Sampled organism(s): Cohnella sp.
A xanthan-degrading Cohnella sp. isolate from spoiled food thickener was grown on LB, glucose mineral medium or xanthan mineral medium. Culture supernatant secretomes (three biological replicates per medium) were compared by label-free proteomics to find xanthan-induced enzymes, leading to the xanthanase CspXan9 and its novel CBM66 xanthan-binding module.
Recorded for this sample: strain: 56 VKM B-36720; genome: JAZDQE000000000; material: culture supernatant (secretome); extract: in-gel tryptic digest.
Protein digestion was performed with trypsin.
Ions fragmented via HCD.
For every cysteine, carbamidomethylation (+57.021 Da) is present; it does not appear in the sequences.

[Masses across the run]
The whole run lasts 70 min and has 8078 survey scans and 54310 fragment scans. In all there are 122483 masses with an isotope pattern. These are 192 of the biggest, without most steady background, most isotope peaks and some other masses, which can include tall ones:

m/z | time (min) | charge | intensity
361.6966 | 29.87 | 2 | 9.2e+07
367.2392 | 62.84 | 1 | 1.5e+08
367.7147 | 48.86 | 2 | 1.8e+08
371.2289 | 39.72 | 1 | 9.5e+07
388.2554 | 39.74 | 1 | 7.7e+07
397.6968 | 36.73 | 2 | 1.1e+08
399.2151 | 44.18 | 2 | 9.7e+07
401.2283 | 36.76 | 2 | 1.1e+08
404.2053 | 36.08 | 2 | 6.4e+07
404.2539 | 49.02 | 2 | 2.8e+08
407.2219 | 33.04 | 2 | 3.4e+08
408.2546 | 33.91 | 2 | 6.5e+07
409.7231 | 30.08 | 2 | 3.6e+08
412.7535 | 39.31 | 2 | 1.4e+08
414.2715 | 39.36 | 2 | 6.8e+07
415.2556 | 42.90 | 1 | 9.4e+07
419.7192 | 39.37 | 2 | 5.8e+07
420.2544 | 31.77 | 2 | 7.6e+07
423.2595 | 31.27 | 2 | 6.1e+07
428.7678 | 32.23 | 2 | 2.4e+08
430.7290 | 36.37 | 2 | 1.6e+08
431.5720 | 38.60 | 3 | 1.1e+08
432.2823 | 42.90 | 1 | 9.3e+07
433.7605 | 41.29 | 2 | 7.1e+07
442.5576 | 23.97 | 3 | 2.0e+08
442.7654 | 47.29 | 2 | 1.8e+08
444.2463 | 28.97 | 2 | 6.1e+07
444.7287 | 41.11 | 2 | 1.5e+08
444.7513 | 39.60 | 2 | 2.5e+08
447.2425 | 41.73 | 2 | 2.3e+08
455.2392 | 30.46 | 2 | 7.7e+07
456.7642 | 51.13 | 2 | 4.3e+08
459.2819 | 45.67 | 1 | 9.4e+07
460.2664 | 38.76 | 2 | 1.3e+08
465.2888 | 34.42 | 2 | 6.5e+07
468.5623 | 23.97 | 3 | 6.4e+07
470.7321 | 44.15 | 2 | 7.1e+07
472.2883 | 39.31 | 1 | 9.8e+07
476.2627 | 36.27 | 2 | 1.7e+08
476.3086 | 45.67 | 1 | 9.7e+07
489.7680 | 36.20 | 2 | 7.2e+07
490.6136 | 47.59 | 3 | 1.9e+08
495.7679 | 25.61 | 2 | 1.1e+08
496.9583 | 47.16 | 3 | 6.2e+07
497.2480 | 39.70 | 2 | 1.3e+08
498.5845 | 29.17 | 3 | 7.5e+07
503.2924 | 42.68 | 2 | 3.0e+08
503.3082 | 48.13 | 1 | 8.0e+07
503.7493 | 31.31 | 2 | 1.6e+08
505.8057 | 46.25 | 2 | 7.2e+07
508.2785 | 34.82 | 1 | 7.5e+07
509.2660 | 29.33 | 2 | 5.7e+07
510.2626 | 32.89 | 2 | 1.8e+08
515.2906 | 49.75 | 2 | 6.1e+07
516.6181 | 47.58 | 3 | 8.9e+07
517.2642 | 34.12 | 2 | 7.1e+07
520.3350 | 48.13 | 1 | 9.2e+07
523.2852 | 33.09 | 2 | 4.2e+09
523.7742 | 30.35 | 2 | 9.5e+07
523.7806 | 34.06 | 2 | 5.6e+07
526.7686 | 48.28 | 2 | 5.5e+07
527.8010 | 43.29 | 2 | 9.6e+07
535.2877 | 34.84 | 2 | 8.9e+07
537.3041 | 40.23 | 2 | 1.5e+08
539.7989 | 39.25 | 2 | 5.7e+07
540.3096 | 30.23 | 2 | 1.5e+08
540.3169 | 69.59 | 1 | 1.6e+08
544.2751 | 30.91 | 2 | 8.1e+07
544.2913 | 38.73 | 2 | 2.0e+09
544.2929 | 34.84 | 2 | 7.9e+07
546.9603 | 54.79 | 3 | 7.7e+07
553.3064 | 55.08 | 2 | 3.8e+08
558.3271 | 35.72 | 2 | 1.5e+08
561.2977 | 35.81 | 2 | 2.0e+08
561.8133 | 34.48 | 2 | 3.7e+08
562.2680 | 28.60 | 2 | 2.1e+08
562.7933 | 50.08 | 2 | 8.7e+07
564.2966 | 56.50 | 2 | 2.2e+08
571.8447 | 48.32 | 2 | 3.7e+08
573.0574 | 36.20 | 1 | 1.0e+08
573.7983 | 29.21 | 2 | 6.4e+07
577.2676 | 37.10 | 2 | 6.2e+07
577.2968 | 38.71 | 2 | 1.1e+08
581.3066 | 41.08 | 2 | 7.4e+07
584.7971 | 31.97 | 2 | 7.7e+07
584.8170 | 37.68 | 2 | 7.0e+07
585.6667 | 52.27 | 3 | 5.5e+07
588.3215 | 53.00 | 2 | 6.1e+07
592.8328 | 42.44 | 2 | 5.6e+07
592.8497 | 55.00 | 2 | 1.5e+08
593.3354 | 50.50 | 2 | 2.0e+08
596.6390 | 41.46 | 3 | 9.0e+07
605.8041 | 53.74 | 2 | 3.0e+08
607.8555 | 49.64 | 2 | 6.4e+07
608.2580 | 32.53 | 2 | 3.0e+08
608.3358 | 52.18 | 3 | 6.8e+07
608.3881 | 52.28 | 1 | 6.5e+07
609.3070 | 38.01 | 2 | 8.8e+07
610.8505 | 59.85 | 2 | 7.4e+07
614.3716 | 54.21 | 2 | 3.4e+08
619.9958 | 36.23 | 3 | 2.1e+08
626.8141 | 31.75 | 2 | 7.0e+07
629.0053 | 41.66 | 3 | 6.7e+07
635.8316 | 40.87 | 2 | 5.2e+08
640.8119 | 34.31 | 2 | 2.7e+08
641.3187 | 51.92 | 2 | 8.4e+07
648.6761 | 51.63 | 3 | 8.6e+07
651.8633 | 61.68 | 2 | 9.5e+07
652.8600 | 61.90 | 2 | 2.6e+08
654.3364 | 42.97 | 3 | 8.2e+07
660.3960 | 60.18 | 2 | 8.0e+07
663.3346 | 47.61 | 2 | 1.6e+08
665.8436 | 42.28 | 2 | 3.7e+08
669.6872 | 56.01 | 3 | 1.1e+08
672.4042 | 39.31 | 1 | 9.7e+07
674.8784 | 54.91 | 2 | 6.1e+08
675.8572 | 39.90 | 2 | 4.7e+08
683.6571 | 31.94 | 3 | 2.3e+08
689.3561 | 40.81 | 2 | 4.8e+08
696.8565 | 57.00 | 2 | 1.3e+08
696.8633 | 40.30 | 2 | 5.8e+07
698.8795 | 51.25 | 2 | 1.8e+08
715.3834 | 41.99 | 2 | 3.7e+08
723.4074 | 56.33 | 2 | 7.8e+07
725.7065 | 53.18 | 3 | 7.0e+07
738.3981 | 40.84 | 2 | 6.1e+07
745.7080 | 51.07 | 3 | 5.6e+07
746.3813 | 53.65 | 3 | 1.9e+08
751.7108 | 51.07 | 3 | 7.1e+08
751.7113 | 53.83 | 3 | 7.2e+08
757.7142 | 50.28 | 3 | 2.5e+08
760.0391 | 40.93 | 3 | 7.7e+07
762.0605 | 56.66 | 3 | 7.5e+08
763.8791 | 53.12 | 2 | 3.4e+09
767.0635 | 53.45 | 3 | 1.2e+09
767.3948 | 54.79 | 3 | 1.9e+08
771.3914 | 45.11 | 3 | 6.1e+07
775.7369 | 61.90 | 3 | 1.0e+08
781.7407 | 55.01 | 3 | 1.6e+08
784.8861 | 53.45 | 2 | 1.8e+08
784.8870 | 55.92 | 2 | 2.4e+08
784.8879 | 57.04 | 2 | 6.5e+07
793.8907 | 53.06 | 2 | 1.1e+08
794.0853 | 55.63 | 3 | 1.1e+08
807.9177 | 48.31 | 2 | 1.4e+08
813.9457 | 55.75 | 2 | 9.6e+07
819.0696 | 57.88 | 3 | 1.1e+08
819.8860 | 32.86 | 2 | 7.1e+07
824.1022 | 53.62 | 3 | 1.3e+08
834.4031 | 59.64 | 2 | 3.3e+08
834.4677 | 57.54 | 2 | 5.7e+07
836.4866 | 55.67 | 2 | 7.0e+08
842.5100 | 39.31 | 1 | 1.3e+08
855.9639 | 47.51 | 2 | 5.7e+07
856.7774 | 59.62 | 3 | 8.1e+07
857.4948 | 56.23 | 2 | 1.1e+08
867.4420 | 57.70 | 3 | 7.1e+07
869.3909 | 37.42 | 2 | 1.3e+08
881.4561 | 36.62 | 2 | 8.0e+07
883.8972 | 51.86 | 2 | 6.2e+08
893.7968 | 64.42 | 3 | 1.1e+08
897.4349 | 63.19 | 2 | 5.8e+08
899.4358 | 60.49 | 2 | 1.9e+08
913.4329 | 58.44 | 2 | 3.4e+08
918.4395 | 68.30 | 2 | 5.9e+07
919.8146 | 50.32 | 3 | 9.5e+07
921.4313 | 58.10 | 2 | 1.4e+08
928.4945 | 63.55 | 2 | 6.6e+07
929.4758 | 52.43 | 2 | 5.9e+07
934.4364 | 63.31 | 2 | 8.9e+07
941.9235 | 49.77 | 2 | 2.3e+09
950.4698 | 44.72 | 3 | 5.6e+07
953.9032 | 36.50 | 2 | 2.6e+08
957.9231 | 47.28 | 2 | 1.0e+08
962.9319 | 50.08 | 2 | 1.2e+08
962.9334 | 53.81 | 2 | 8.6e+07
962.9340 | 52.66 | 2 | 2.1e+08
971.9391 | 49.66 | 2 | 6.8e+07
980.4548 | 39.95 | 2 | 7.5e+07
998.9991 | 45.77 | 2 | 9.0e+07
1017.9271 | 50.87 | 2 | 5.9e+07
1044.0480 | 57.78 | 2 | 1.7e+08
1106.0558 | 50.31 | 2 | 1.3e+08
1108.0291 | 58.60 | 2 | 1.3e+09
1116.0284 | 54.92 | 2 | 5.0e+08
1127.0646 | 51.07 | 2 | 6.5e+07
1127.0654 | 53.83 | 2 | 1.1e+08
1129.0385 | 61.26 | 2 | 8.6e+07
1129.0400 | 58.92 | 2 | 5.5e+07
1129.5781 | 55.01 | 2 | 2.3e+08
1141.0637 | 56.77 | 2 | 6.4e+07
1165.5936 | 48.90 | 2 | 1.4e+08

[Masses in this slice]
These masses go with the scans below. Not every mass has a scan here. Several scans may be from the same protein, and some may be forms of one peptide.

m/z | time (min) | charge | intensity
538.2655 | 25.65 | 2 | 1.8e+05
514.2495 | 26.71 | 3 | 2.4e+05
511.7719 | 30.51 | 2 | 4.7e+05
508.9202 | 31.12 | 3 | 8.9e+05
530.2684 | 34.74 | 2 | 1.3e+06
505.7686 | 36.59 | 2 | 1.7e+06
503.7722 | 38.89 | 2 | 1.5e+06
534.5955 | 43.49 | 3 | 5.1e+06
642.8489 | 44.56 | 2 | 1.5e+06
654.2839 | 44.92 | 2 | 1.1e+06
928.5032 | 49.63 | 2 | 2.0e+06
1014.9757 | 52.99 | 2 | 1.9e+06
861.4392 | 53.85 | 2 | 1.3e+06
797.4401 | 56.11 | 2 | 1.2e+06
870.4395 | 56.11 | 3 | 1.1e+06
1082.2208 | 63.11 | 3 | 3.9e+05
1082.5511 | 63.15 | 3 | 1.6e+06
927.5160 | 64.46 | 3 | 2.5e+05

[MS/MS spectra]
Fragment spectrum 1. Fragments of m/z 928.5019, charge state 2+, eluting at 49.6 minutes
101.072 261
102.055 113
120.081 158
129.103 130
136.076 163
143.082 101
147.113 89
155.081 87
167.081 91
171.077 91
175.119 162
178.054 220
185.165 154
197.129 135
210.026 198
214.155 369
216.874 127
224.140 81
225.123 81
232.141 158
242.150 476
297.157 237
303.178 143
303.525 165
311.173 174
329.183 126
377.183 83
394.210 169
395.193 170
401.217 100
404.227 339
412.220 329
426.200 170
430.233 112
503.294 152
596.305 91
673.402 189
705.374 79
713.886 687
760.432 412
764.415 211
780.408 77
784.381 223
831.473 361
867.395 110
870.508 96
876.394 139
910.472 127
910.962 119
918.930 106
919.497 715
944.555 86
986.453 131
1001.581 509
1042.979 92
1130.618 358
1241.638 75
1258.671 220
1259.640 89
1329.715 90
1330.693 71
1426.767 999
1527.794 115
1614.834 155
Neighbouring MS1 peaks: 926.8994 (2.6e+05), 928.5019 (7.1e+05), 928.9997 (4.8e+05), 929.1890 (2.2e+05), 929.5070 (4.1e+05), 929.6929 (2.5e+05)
Explained peaks:
m/z 175.119: y1
m/z 232.141: y2
m/z 303.178: y3
m/z 404.227: y4
m/z 503.294: y5
m/z 673.402: y7
m/z 760.432: y8
m/z 831.473: y9
m/z 944.555: y10
m/z 1001.581: y11
m/z 1130.618: y12
m/z 1258.671: y13
m/z 1329.715: y14
m/z 1426.767: y15
m/z 713.886: y15(2+)
m/z 764.415: y16(2+)
m/z 1614.834: y17
m/z 242.150: b2
m/z 329.183: b3
m/z 430.233: b4
m/z 1241.638: y13-17
m/z 705.374: y15-17(2+)
m/z 224.140: b2-18
m/z 225.123: b2-17
m/z 311.173: b3-18
m/z 412.220: b4-18
m/z 101.072: a1
m/z 214.155: a2
m/z 919.497: precursor-18(2+)
m/z 297.157: PAQ internal
m/z 426.200: PAQE internal
m/z 596.305: PAQEGL internal
m/z 102.055: imm(E)
Top hit: QLSTPAQEGLASGLVTAGR (confident)

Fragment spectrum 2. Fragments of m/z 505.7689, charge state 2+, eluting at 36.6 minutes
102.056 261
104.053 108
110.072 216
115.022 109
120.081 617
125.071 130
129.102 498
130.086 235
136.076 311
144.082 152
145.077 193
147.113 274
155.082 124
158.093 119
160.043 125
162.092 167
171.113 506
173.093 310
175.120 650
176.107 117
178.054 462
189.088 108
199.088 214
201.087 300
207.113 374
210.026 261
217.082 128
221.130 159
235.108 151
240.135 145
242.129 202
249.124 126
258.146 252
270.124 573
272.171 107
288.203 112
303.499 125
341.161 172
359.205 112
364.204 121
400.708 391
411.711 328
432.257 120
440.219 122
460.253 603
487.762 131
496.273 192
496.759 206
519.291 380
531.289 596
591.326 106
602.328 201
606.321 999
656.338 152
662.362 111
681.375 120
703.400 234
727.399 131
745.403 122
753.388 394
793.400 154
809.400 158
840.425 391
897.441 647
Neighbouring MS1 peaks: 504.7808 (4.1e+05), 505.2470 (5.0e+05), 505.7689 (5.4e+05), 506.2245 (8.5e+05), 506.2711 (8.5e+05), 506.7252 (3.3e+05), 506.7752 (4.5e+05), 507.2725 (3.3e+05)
Explained peaks:
m/z 175.120: y1
m/z 432.257: y4
m/z 519.291: y5
m/z 606.321: y6
m/z 753.388: y7
m/z 840.425: y8
m/z 897.441: y9
m/z 171.113: b2
m/z 258.146: b3
m/z 158.093: y1-17
m/z 411.711: y8-18(2+)
m/z 440.219: y9-18(2+)
m/z 240.135: b3-18
m/z 496.759: precursor-18(2+)
m/z 120.081: imm(F)
Top hit: LGSFSSSAVR (confident)

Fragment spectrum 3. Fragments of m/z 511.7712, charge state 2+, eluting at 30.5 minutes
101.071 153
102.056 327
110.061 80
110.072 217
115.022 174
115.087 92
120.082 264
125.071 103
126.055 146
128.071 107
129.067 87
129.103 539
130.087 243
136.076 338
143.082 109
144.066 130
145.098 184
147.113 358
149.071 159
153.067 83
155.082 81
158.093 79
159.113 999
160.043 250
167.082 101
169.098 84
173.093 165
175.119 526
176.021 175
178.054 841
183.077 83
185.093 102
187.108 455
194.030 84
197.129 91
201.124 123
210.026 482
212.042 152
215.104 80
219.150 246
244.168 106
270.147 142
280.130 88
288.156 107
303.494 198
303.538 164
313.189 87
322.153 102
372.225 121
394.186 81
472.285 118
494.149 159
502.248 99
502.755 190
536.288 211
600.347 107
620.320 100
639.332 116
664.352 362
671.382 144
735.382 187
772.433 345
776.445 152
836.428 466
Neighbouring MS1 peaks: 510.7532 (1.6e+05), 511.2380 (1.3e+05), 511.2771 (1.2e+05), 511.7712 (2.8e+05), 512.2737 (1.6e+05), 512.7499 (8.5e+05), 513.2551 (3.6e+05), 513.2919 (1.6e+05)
Explained peaks:
m/z 175.119: y1
m/z 322.153: y2
m/z 536.288: y4
m/z 664.352: y5
m/z 735.382: y6
m/z 836.428: y7
m/z 187.108: b2
m/z 288.156: b3
m/z 158.093: y1-17
m/z 472.285: y4-64
m/z 600.347: y5-64
m/z 671.382: y6-64
m/z 772.433: y7-64
m/z 169.098: b2-18
m/z 270.147: b3-18
m/z 159.113: a2
m/z 101.071: imm(Q)
Top hit: SVTAQTLM[+15.9949]R (probable)

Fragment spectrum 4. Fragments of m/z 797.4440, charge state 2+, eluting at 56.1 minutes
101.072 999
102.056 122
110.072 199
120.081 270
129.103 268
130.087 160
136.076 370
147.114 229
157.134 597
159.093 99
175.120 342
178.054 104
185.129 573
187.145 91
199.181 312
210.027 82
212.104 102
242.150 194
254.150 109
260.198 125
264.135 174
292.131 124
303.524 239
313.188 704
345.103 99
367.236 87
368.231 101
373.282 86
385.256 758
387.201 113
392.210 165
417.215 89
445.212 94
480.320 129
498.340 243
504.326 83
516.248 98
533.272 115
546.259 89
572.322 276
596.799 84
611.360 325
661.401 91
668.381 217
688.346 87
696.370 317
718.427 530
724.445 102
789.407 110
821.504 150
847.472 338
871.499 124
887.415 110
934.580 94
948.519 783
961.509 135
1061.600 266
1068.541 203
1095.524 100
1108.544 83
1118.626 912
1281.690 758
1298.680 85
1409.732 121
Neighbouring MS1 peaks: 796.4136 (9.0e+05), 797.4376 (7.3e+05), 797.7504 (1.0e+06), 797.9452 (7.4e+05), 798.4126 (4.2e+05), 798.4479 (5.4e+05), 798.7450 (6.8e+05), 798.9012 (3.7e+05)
Explained peaks:
m/z 175.120: y1
m/z 385.256: y3
m/z 498.340: y4
m/z 661.401: y5
m/z 718.427: y6
m/z 847.472: y7
m/z 948.519: y8
m/z 1061.600: y9
m/z 1118.626: y10
m/z 1281.690: y11
m/z 1409.732: y12
m/z 185.129: b2
m/z 313.188: b3
m/z 533.272: b5
m/z 368.231: y3-17
m/z 696.370: y12-18(2+)
m/z 516.248: b5-17
m/z 157.134: a2
m/z 242.150: LQ internal
m/z 264.135: QY-28 internal
m/z 292.131: QY internal
m/z 101.072: imm(Q)
m/z 102.056: imm(E)
m/z 136.076: imm(Y)
Top hit: ALQYGLTEGYLPLR (confident)

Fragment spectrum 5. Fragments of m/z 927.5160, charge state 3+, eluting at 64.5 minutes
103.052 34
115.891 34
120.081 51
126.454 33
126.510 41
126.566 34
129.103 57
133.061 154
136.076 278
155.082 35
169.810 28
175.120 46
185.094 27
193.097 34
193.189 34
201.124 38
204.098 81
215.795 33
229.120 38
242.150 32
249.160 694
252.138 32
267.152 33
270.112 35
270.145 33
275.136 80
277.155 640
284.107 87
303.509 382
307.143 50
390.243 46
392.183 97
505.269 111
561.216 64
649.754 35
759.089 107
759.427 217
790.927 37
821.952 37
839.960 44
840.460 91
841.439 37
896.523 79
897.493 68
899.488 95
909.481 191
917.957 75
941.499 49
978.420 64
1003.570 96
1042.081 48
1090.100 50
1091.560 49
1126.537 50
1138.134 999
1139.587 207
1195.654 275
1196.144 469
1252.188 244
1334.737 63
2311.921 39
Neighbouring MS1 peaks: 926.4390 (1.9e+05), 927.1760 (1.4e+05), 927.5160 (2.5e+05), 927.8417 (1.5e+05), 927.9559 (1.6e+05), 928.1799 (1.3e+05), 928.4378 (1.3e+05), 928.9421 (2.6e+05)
Explained peaks:
m/z 175.120: y1
m/z 839.960: y14(2+)
m/z 896.523: y15(2+)
m/z 1003.570: y17(2+)
m/z 1138.134: y20(2+)
m/z 1195.654: y21(2+)
m/z 1252.188: y22(2+)
m/z 277.155: b2
m/z 390.243: b3
m/z 505.269: b4
m/z 249.160: a2
m/z 155.082: PG internal
m/z 201.124: LS internal
m/z 229.120: ID internal
m/z 242.150: LQ internal
m/z 270.112: DPG internal
m/z 392.183: YID internal
m/z 120.081: imm(F)
m/z 136.076: imm(Y)
m/z 840.460: y14(2+) 13C
Top hit: IYIDPGDTILVERPTYLSALQVFR picked at isotope +1 (probable)

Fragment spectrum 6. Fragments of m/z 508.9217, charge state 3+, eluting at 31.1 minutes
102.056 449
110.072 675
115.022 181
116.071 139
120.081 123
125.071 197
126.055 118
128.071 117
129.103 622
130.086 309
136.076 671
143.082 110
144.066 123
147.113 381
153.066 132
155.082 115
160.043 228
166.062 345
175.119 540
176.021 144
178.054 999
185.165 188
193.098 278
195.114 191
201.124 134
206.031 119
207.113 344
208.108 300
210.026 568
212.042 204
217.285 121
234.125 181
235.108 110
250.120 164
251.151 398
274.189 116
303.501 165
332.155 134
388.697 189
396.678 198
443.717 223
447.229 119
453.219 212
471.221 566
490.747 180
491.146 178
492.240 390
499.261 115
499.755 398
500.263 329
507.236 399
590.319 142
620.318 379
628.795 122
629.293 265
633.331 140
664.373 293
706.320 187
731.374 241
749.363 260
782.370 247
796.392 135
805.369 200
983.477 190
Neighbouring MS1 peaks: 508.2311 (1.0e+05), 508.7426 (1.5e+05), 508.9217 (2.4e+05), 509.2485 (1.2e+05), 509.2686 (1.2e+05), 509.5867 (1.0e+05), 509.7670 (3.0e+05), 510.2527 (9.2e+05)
Explained peaks:
m/z 175.119: y1
m/z 507.236: y5
m/z 620.318: y6
m/z 749.363: y7
m/z 443.717: y8(2+)
m/z 983.477: y9
m/z 492.240: y9(2+)
m/z 471.221: y12(3+)
m/z 251.151: b2
m/z 388.697: b6(2+)
m/z 453.219: b7(2+)
m/z 628.795: y11-18(2+)
m/z 629.293: y11-17(2+)
m/z 102.056: imm(E)
m/z 110.072: imm(H)
m/z 136.076: imm(Y)
Top hit: IHQYPHELSGGMR (confident)

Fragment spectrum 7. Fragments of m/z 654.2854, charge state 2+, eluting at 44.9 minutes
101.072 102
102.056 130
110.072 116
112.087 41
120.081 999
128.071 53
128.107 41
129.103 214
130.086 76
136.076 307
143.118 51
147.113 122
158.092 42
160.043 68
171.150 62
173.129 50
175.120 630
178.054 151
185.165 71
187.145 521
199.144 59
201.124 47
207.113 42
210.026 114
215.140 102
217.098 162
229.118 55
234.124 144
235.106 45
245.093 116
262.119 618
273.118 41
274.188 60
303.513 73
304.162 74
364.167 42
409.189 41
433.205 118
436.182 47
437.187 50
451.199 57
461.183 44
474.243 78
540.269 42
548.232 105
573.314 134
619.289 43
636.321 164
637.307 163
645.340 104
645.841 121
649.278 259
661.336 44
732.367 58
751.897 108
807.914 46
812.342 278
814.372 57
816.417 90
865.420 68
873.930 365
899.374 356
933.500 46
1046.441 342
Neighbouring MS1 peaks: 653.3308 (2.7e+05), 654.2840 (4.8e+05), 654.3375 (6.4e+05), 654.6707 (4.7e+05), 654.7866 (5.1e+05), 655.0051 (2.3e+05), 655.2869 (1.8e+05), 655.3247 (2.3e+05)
Explained peaks:
m/z 175.120: y1
m/z 304.162: y2
m/z 433.205: y3
m/z 548.232: y4
m/z 649.278: y5
m/z 812.342: y6
m/z 899.374: y7
m/z 1046.441: y8
m/z 262.119: b2
m/z 409.189: b3
m/z 158.092: y1-17
m/z 245.093: b2-17
m/z 234.124: a2
m/z 207.113: FS-28 internal
m/z 217.098: FS-18 internal
m/z 235.106: FS internal
m/z 102.056: imm(E)
m/z 112.087: imm(R-17)
m/z 120.081: imm(F)
m/z 136.076: imm(Y)
Top hit: FNFSYTDEER (confident)

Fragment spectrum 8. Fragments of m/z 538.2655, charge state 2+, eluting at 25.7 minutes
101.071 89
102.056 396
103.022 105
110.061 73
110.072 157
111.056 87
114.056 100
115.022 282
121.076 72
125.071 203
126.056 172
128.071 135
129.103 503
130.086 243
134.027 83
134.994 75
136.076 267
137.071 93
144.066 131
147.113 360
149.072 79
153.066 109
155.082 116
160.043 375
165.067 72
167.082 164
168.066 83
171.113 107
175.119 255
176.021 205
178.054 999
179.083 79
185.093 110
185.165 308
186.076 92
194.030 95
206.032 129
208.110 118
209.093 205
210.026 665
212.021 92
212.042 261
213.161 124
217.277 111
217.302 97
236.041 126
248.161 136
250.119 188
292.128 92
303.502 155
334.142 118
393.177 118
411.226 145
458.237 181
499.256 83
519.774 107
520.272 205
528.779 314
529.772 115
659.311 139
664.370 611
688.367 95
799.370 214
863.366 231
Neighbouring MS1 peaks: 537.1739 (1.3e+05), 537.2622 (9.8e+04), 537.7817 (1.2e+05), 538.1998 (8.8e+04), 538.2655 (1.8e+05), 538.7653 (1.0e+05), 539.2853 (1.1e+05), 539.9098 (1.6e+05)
Explained peaks:
m/z 175.119: y1
m/z 458.237: y4
m/z 659.311: y6
m/z 863.366: y8
m/z 213.161: b2
m/z 799.370: y8-64
m/z 185.165: a2
m/z 102.056: imm(E)
Top hit: LVGM[+15.9949]SNPEGR (probable)

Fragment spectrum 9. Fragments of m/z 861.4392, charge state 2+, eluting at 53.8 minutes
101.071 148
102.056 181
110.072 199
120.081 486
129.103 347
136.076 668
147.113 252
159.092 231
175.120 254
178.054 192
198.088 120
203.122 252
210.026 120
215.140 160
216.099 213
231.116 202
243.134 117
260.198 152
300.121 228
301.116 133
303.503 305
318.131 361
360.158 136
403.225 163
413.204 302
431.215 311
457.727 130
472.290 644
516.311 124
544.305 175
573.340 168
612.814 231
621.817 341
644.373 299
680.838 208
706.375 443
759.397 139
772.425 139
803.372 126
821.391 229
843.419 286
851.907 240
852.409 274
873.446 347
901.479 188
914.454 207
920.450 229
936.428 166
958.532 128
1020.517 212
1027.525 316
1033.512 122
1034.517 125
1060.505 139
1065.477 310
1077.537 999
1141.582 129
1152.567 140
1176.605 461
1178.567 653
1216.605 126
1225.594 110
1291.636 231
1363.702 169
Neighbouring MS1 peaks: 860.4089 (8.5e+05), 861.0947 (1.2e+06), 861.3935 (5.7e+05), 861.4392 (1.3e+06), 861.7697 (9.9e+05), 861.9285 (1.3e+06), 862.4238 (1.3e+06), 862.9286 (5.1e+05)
Explained peaks:
m/z 147.113: y1
m/z 260.198: y2
m/z 706.375: y6
m/z 821.391: y7
m/z 936.428: y8
m/z 1065.477: y9
m/z 1178.567: y10
m/z 1291.636: y11
m/z 318.131: b3
m/z 431.215: b4
m/z 544.305: b5
m/z 129.103: y1-18
m/z 300.121: b3-18
m/z 413.204: b4-18
m/z 852.409: precursor-18(2+)
m/z 102.056: imm(E)
m/z 136.076: imm(Y)
Top hit: TDTLILEDDPYGELK (probable)

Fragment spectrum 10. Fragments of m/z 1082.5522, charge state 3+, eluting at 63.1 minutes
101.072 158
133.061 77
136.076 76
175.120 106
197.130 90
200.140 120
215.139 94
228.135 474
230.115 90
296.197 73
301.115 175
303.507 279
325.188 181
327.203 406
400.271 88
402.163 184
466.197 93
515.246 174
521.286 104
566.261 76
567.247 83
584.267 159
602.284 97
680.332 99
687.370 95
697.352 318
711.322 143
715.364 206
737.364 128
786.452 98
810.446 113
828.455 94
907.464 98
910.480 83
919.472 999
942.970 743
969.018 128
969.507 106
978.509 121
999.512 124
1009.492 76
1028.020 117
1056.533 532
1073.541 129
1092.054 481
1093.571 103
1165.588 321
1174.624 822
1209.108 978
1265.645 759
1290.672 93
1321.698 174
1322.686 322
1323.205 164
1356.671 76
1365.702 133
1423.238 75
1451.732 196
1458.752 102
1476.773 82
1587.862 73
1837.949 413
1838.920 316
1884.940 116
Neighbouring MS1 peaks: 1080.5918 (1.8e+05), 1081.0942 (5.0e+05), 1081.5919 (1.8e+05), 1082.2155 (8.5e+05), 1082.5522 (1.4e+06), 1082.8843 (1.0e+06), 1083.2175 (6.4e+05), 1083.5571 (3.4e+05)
Explained peaks:
m/z 175.120: y1
m/z 521.286: y4
m/z 737.364: y6
m/z 907.464: y8
m/z 978.509: y9
m/z 1174.624: y11
m/z 1321.698: y12
m/z 1458.752: y13
m/z 1884.940: y17
m/z 942.970: y17(2+)
m/z 999.512: y18(2+)
m/z 1028.020: y19(2+)
m/z 1056.533: y20(2+)
m/z 1092.054: y21(2+)
m/z 1165.588: y22(2+)
m/z 1209.108: y23(2+)
m/z 1265.645: y24(2+)
m/z 1365.702: y26(2+)
m/z 1423.238: y27(2+)
m/z 1451.732: y28(2+)
m/z 215.139: b2
m/z 515.246: b5
m/z 602.284: b6
m/z 715.364: b7
m/z 828.455: b8
m/z 197.130: b2-18
m/z 325.188: b3-18
m/z 584.267: b6-18
m/z 697.352: b7-18
m/z 810.446: b8-18
m/z 687.370: a7
m/z 228.135: GGL internal
m/z 230.115: TQ internal
m/z 301.115: QGD internal
m/z 402.163: TQGD internal
m/z 101.072: imm(Q)
Top hit: LTQGDSIISFAGGLPAEEHFPVAAVSEAFQR picked at isotope +1 (confident)

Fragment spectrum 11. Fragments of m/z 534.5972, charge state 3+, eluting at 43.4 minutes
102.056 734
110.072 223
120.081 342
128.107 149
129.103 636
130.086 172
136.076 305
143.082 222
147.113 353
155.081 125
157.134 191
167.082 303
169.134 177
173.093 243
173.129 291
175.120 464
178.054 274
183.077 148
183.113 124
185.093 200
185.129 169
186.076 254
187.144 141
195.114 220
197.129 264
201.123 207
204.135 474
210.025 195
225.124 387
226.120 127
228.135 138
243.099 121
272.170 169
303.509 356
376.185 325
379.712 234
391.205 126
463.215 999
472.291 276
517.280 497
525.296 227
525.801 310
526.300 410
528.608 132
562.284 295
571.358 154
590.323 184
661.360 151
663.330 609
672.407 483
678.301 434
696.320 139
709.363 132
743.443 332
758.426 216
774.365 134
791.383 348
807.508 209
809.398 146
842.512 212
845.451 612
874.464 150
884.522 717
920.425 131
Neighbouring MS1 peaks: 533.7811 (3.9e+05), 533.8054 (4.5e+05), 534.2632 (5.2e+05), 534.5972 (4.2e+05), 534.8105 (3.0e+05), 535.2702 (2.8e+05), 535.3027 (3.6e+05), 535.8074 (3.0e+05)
Explained peaks:
m/z 147.113: y1
m/z 204.135: y2
m/z 376.185: y4
m/z 463.215: y5
m/z 562.284: y6
m/z 663.330: y7
m/z 696.320: b6
m/z 809.398: b7
m/z 129.103: y1-18
m/z 130.086: y1-17
m/z 774.365: y8-18
m/z 183.077: b2-18
m/z 678.301: b6-18
m/z 791.383: b7-18
m/z 920.425: b8-18
m/z 102.056: a1
m/z 173.093: a2
m/z 110.072: imm(H)
m/z 120.081: imm(F)
Top hit: EAPHFNLETVSGDGK picked at isotope +1 (confident)

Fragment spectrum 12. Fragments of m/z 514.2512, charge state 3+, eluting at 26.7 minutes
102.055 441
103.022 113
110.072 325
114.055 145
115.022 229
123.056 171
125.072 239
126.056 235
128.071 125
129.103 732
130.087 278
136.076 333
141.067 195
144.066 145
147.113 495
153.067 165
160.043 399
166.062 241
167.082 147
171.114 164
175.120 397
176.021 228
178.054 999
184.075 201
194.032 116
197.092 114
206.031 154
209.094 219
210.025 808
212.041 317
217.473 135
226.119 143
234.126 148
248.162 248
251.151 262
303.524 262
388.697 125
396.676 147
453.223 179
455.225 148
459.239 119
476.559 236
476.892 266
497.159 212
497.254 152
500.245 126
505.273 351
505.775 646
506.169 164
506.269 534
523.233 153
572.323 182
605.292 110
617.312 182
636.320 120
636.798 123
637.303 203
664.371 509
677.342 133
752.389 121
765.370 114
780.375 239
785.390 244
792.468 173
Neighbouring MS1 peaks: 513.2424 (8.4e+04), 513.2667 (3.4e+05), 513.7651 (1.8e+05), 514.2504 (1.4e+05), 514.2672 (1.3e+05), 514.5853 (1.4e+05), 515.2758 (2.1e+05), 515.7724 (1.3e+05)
Against scan 6, this peptide measures about 15.99 Da heavier. The peaks in common include that scan's b2, b6(2+), b7(2+) and y1. Moved by the same mass, divided by the ion's charge: scan 6's y5 to 523.233, y6 to 636.320, y7 to 765.370, y9(2+) to 500.245, y12(3+) to 476.559.
Explained peaks:
m/z 175.120: y1
m/z 523.233: y5
m/z 636.320: y6
m/z 765.370: y7
m/z 500.245: y9(2+)
m/z 476.559: y12(3+)
m/z 251.151: b2
m/z 388.697: b6(2+)
m/z 453.223: b7(2+)
m/z 153.067: y2-17(2+)
m/z 459.239: y5-64
m/z 572.323: y6-64
m/z 636.798: y11-18(2+)
m/z 637.303: y11-17(2+)
m/z 102.055: imm(E)
m/z 110.072: imm(H)
m/z 136.076: imm(Y)
m/z 476.892: y12(3+) 13C
Top hit: IHQYPHELSGGM[+15.9949]R (confident)

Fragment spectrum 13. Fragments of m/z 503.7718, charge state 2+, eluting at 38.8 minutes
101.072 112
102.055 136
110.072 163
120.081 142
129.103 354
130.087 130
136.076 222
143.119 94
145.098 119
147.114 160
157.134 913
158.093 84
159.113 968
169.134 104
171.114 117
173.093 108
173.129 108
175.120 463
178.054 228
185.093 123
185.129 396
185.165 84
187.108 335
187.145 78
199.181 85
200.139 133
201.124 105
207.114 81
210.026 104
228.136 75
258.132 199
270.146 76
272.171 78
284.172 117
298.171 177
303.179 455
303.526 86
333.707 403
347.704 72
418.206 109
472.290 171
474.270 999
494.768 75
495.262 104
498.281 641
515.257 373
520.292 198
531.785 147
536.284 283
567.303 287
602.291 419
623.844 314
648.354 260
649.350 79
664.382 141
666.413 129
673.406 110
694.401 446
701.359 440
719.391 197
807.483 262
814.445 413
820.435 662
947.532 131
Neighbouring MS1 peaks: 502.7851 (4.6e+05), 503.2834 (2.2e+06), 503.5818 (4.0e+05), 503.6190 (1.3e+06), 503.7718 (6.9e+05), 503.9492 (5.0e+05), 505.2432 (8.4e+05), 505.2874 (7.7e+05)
Relative to scan 3, this peptide measures about 16.00 Da lighter. Shared peaks include that scan's b2 and y1. Shifted by that mass: that scan's y4 to 520.292, y5 to 648.354, y6 to 719.391, y7 to 820.435.
Explained peaks:
m/z 175.120: y1
m/z 520.292: y4
m/z 648.354: y5
m/z 719.391: y6
m/z 820.435: y7
m/z 187.108: b2
m/z 158.093: y1-17
m/z 270.146: b3-18
m/z 159.113: a2
m/z 494.768: precursor-18(2+)
m/z 495.262: precursor-17(2+)
m/z 101.072: imm(Q)
Top hit: SVTAQTLMR (probable)
Likely co-fragmented peptide: NIRNPVIVSPDAGR (3+, m/z 503.28): b2 228.136, y3 303.179, y4 418.206, b4 498.281, y5 515.257, y6 602.291, b6 694.401, y7 701.359, b7 807.483, y8 814.445

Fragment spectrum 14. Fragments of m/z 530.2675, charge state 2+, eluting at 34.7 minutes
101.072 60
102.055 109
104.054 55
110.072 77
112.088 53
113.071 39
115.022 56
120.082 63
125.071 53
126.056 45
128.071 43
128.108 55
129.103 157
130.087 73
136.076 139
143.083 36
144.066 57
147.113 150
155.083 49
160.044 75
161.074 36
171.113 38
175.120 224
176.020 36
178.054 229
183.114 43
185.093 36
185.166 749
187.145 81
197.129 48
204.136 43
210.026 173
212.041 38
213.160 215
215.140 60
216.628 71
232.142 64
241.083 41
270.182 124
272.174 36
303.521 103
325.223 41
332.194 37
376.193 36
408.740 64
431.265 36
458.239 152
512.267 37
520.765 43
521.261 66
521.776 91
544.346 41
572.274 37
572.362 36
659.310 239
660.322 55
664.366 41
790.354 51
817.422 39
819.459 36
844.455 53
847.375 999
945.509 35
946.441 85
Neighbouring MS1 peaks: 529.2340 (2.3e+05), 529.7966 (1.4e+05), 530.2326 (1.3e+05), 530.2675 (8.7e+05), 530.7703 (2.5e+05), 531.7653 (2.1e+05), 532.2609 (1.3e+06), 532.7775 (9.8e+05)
Compared with scan 8, the neutral mass is about 16.00 Da lighter. The peaks in common include that scan's b2, y1, y4 and y6. Moved by the same mass: scan 8's y8 to 847.375.
Explained peaks:
m/z 175.120: y1
m/z 232.142: y2
m/z 458.239: y4
m/z 572.274: y5
m/z 659.310: y6
m/z 790.354: y7
m/z 847.375: y8
m/z 946.441: y9
m/z 213.160: b2
m/z 270.182: b3
m/z 185.166: a2
m/z 521.261: precursor-18(2+)
m/z 102.055: imm(E)
m/z 104.054: imm(M)
m/z 112.088: imm(R-17)
Top hit: LVGMSNPEGR (confident)

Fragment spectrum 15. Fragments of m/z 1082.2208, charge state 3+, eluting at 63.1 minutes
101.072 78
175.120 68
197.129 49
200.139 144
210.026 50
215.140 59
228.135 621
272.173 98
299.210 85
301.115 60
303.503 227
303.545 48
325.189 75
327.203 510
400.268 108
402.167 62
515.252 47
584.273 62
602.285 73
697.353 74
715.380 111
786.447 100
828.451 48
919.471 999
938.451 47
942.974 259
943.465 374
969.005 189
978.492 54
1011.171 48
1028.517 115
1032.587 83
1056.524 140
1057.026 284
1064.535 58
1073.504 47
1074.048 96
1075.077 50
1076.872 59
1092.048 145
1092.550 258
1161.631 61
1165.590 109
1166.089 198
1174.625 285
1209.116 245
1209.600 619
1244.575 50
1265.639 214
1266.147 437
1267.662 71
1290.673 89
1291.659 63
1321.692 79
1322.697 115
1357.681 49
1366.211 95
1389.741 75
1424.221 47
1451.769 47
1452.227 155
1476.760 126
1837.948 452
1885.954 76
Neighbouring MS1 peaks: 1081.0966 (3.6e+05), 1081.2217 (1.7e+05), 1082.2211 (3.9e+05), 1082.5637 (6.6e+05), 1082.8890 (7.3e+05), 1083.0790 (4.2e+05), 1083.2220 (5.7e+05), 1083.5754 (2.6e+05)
Explained peaks:
m/z 175.120: y1
m/z 978.492: y9
m/z 1174.625: y11
m/z 1321.692: y12
m/z 942.974: y17(2+)
m/z 1056.524: y20(2+)
m/z 1092.048: y21(2+)
m/z 1165.590: y22(2+)
m/z 1209.116: y23(2+)
m/z 1265.639: y24(2+)
m/z 215.140: b2
m/z 515.252: b5
m/z 602.285: b6
m/z 715.380: b7
m/z 828.451: b8
m/z 197.129: b2-18
m/z 325.189: b3-18
m/z 584.273: b6-18
m/z 697.353: b7-18
m/z 228.135: GGL internal
m/z 301.115: QGD internal
m/z 402.167: TQGD internal
m/z 101.072: imm(Q)
m/z 1057.026: y20(2+) 13C
m/z 1092.550: y21(2+) 13C
m/z 1166.089: y22(2+) 13C
m/z 1266.147: y24(2+) 13C
m/z 1322.697: y12 13C
Top hit: LTQGDSIISFAGGLPAEEHFPVAAVSEAFQR (probable)

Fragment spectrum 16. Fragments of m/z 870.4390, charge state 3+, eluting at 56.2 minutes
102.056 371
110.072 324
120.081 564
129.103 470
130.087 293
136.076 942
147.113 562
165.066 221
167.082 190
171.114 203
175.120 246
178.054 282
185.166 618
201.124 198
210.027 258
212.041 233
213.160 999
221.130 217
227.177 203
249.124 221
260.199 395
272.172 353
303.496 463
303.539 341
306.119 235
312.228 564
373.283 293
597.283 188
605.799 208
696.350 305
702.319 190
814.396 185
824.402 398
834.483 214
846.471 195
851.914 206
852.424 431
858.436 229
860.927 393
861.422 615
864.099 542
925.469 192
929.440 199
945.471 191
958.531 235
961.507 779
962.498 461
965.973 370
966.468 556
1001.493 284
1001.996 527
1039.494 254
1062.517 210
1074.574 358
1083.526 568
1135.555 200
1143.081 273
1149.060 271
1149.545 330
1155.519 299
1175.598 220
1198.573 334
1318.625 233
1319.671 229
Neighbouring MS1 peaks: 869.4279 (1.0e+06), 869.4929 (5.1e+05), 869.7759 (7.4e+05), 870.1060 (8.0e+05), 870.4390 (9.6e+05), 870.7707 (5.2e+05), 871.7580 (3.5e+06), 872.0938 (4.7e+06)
Explained peaks:
m/z 175.120: y1
m/z 272.172: y2
m/z 1062.517: y8
m/z 1175.598: y9
m/z 824.402: y14(2+)
m/z 966.468: y17(2+)
m/z 1001.996: y18(2+)
m/z 1083.526: y19(2+)
m/z 1198.573: y21(2+)
m/z 213.160: b2
m/z 312.228: b3
m/z 961.507: b9
m/z 929.440: y16-17(2+)
m/z 185.166: a2
m/z 864.099: precursor-18(3+)
m/z 171.114: VA internal
m/z 201.124: SL internal
m/z 102.056: imm(E)
m/z 110.072: imm(H)
m/z 120.081: imm(F)
m/z 136.076: imm(Y)
Top hit: VIVMYAGQVAEQGSLHDIFYN[+0.9840]PR picked at isotope +1 (likely); else VIVMYAGQVAEQ[+0.9840]GSLHDIFYNPR picked at isotope +1 (unlikely)

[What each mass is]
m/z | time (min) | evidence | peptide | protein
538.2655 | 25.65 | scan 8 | LVGM[+15.9949]SNPEGR | ABC transporter ATP-binding protein (A0ABT6TLD2)
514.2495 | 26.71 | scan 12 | IHQYPHELSGGM[+15.9949]R | ABC transporter ATP-binding protein (A0ABT6TLD2)
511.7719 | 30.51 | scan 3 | SVTAQTLM[+15.9949]R | ABC transporter ATP-binding protein (A0ABT6TLD2)
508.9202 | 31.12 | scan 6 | IHQYPHELSGGMR | ABC transporter ATP-binding protein (A0ABT6TLD2)
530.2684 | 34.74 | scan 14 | LVGMSNPEGR | ABC transporter ATP-binding protein (A0ABT6TLD2)
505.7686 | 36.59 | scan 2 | LGSFSSSAVR | PLP-dependent aminotransferase family protein (A0ABT6TML6)
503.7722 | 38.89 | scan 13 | SVTAQTLMR | ABC transporter ATP-binding protein (A0ABT6TLD2)
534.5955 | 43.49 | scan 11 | EAPHFNLETVSGDGK picked at isotope +1 | Peroxiredoxin (A0ABT6TJY9)
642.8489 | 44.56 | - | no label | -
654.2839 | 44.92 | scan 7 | FNFSYTDEER | PLP-dependent aminotransferase family protein (A0ABT6TML6)
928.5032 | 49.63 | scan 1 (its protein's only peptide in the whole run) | QLSTPAQEGLASGLVTAGR | DUF2269 family protein (A0ABT6TF45) (rests on one peptide)
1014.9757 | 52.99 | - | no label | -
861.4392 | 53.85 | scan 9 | TDTLILEDDPYGELK | PLP-dependent aminotransferase family protein (A0ABT6TML6)
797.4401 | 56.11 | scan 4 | ALQYGLTEGYLPLR | PLP-dependent aminotransferase family protein (A0ABT6TML6)
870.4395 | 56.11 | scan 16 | VIVMYAGQVAEQGSLHDIFYN[+0.9840]PR picked at isotope +1 (uncertain) | ABC transporter ATP-binding protein (A0ABT6TLD2)
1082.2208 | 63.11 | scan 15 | LTQGDSIISFAGGLPAEEHFPVAAVSEAFQR | PLP-dependent aminotransferase family protein (A0ABT6TML6)
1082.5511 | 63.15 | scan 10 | LTQGDSIISFAGGLPAEEHFPVAAVSEAFQR picked at isotope +1 | PLP-dependent aminotransferase family protein (A0ABT6TML6)
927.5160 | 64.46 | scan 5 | IYIDPGDTILVERPTYLSALQVFR picked at isotope +1 | PLP-dependent aminotransferase family protein (A0ABT6TML6)

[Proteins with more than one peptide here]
- Scans 2, 4, 5, 7, 9, 10 and 15: 6 peptides of PLP-dependent aminotransferase family protein (KB449_19495, A0ABT6TML6, Cohnella hashimotonis). These scans cover residues 9-18, 23-53, 61-74, 109-132, 194-208 and 371-380 of its 399 residues.
- Scans 3, 6, 8, 12, 13, 14 and 16: 4 peptides of ABC transporter ATP-binding protein (KB449_21920, A0ABT6TLD2, Cohnella hashimotonis). These scans cover residues 49-57, 141-163 and 228-250 of its 343 residues.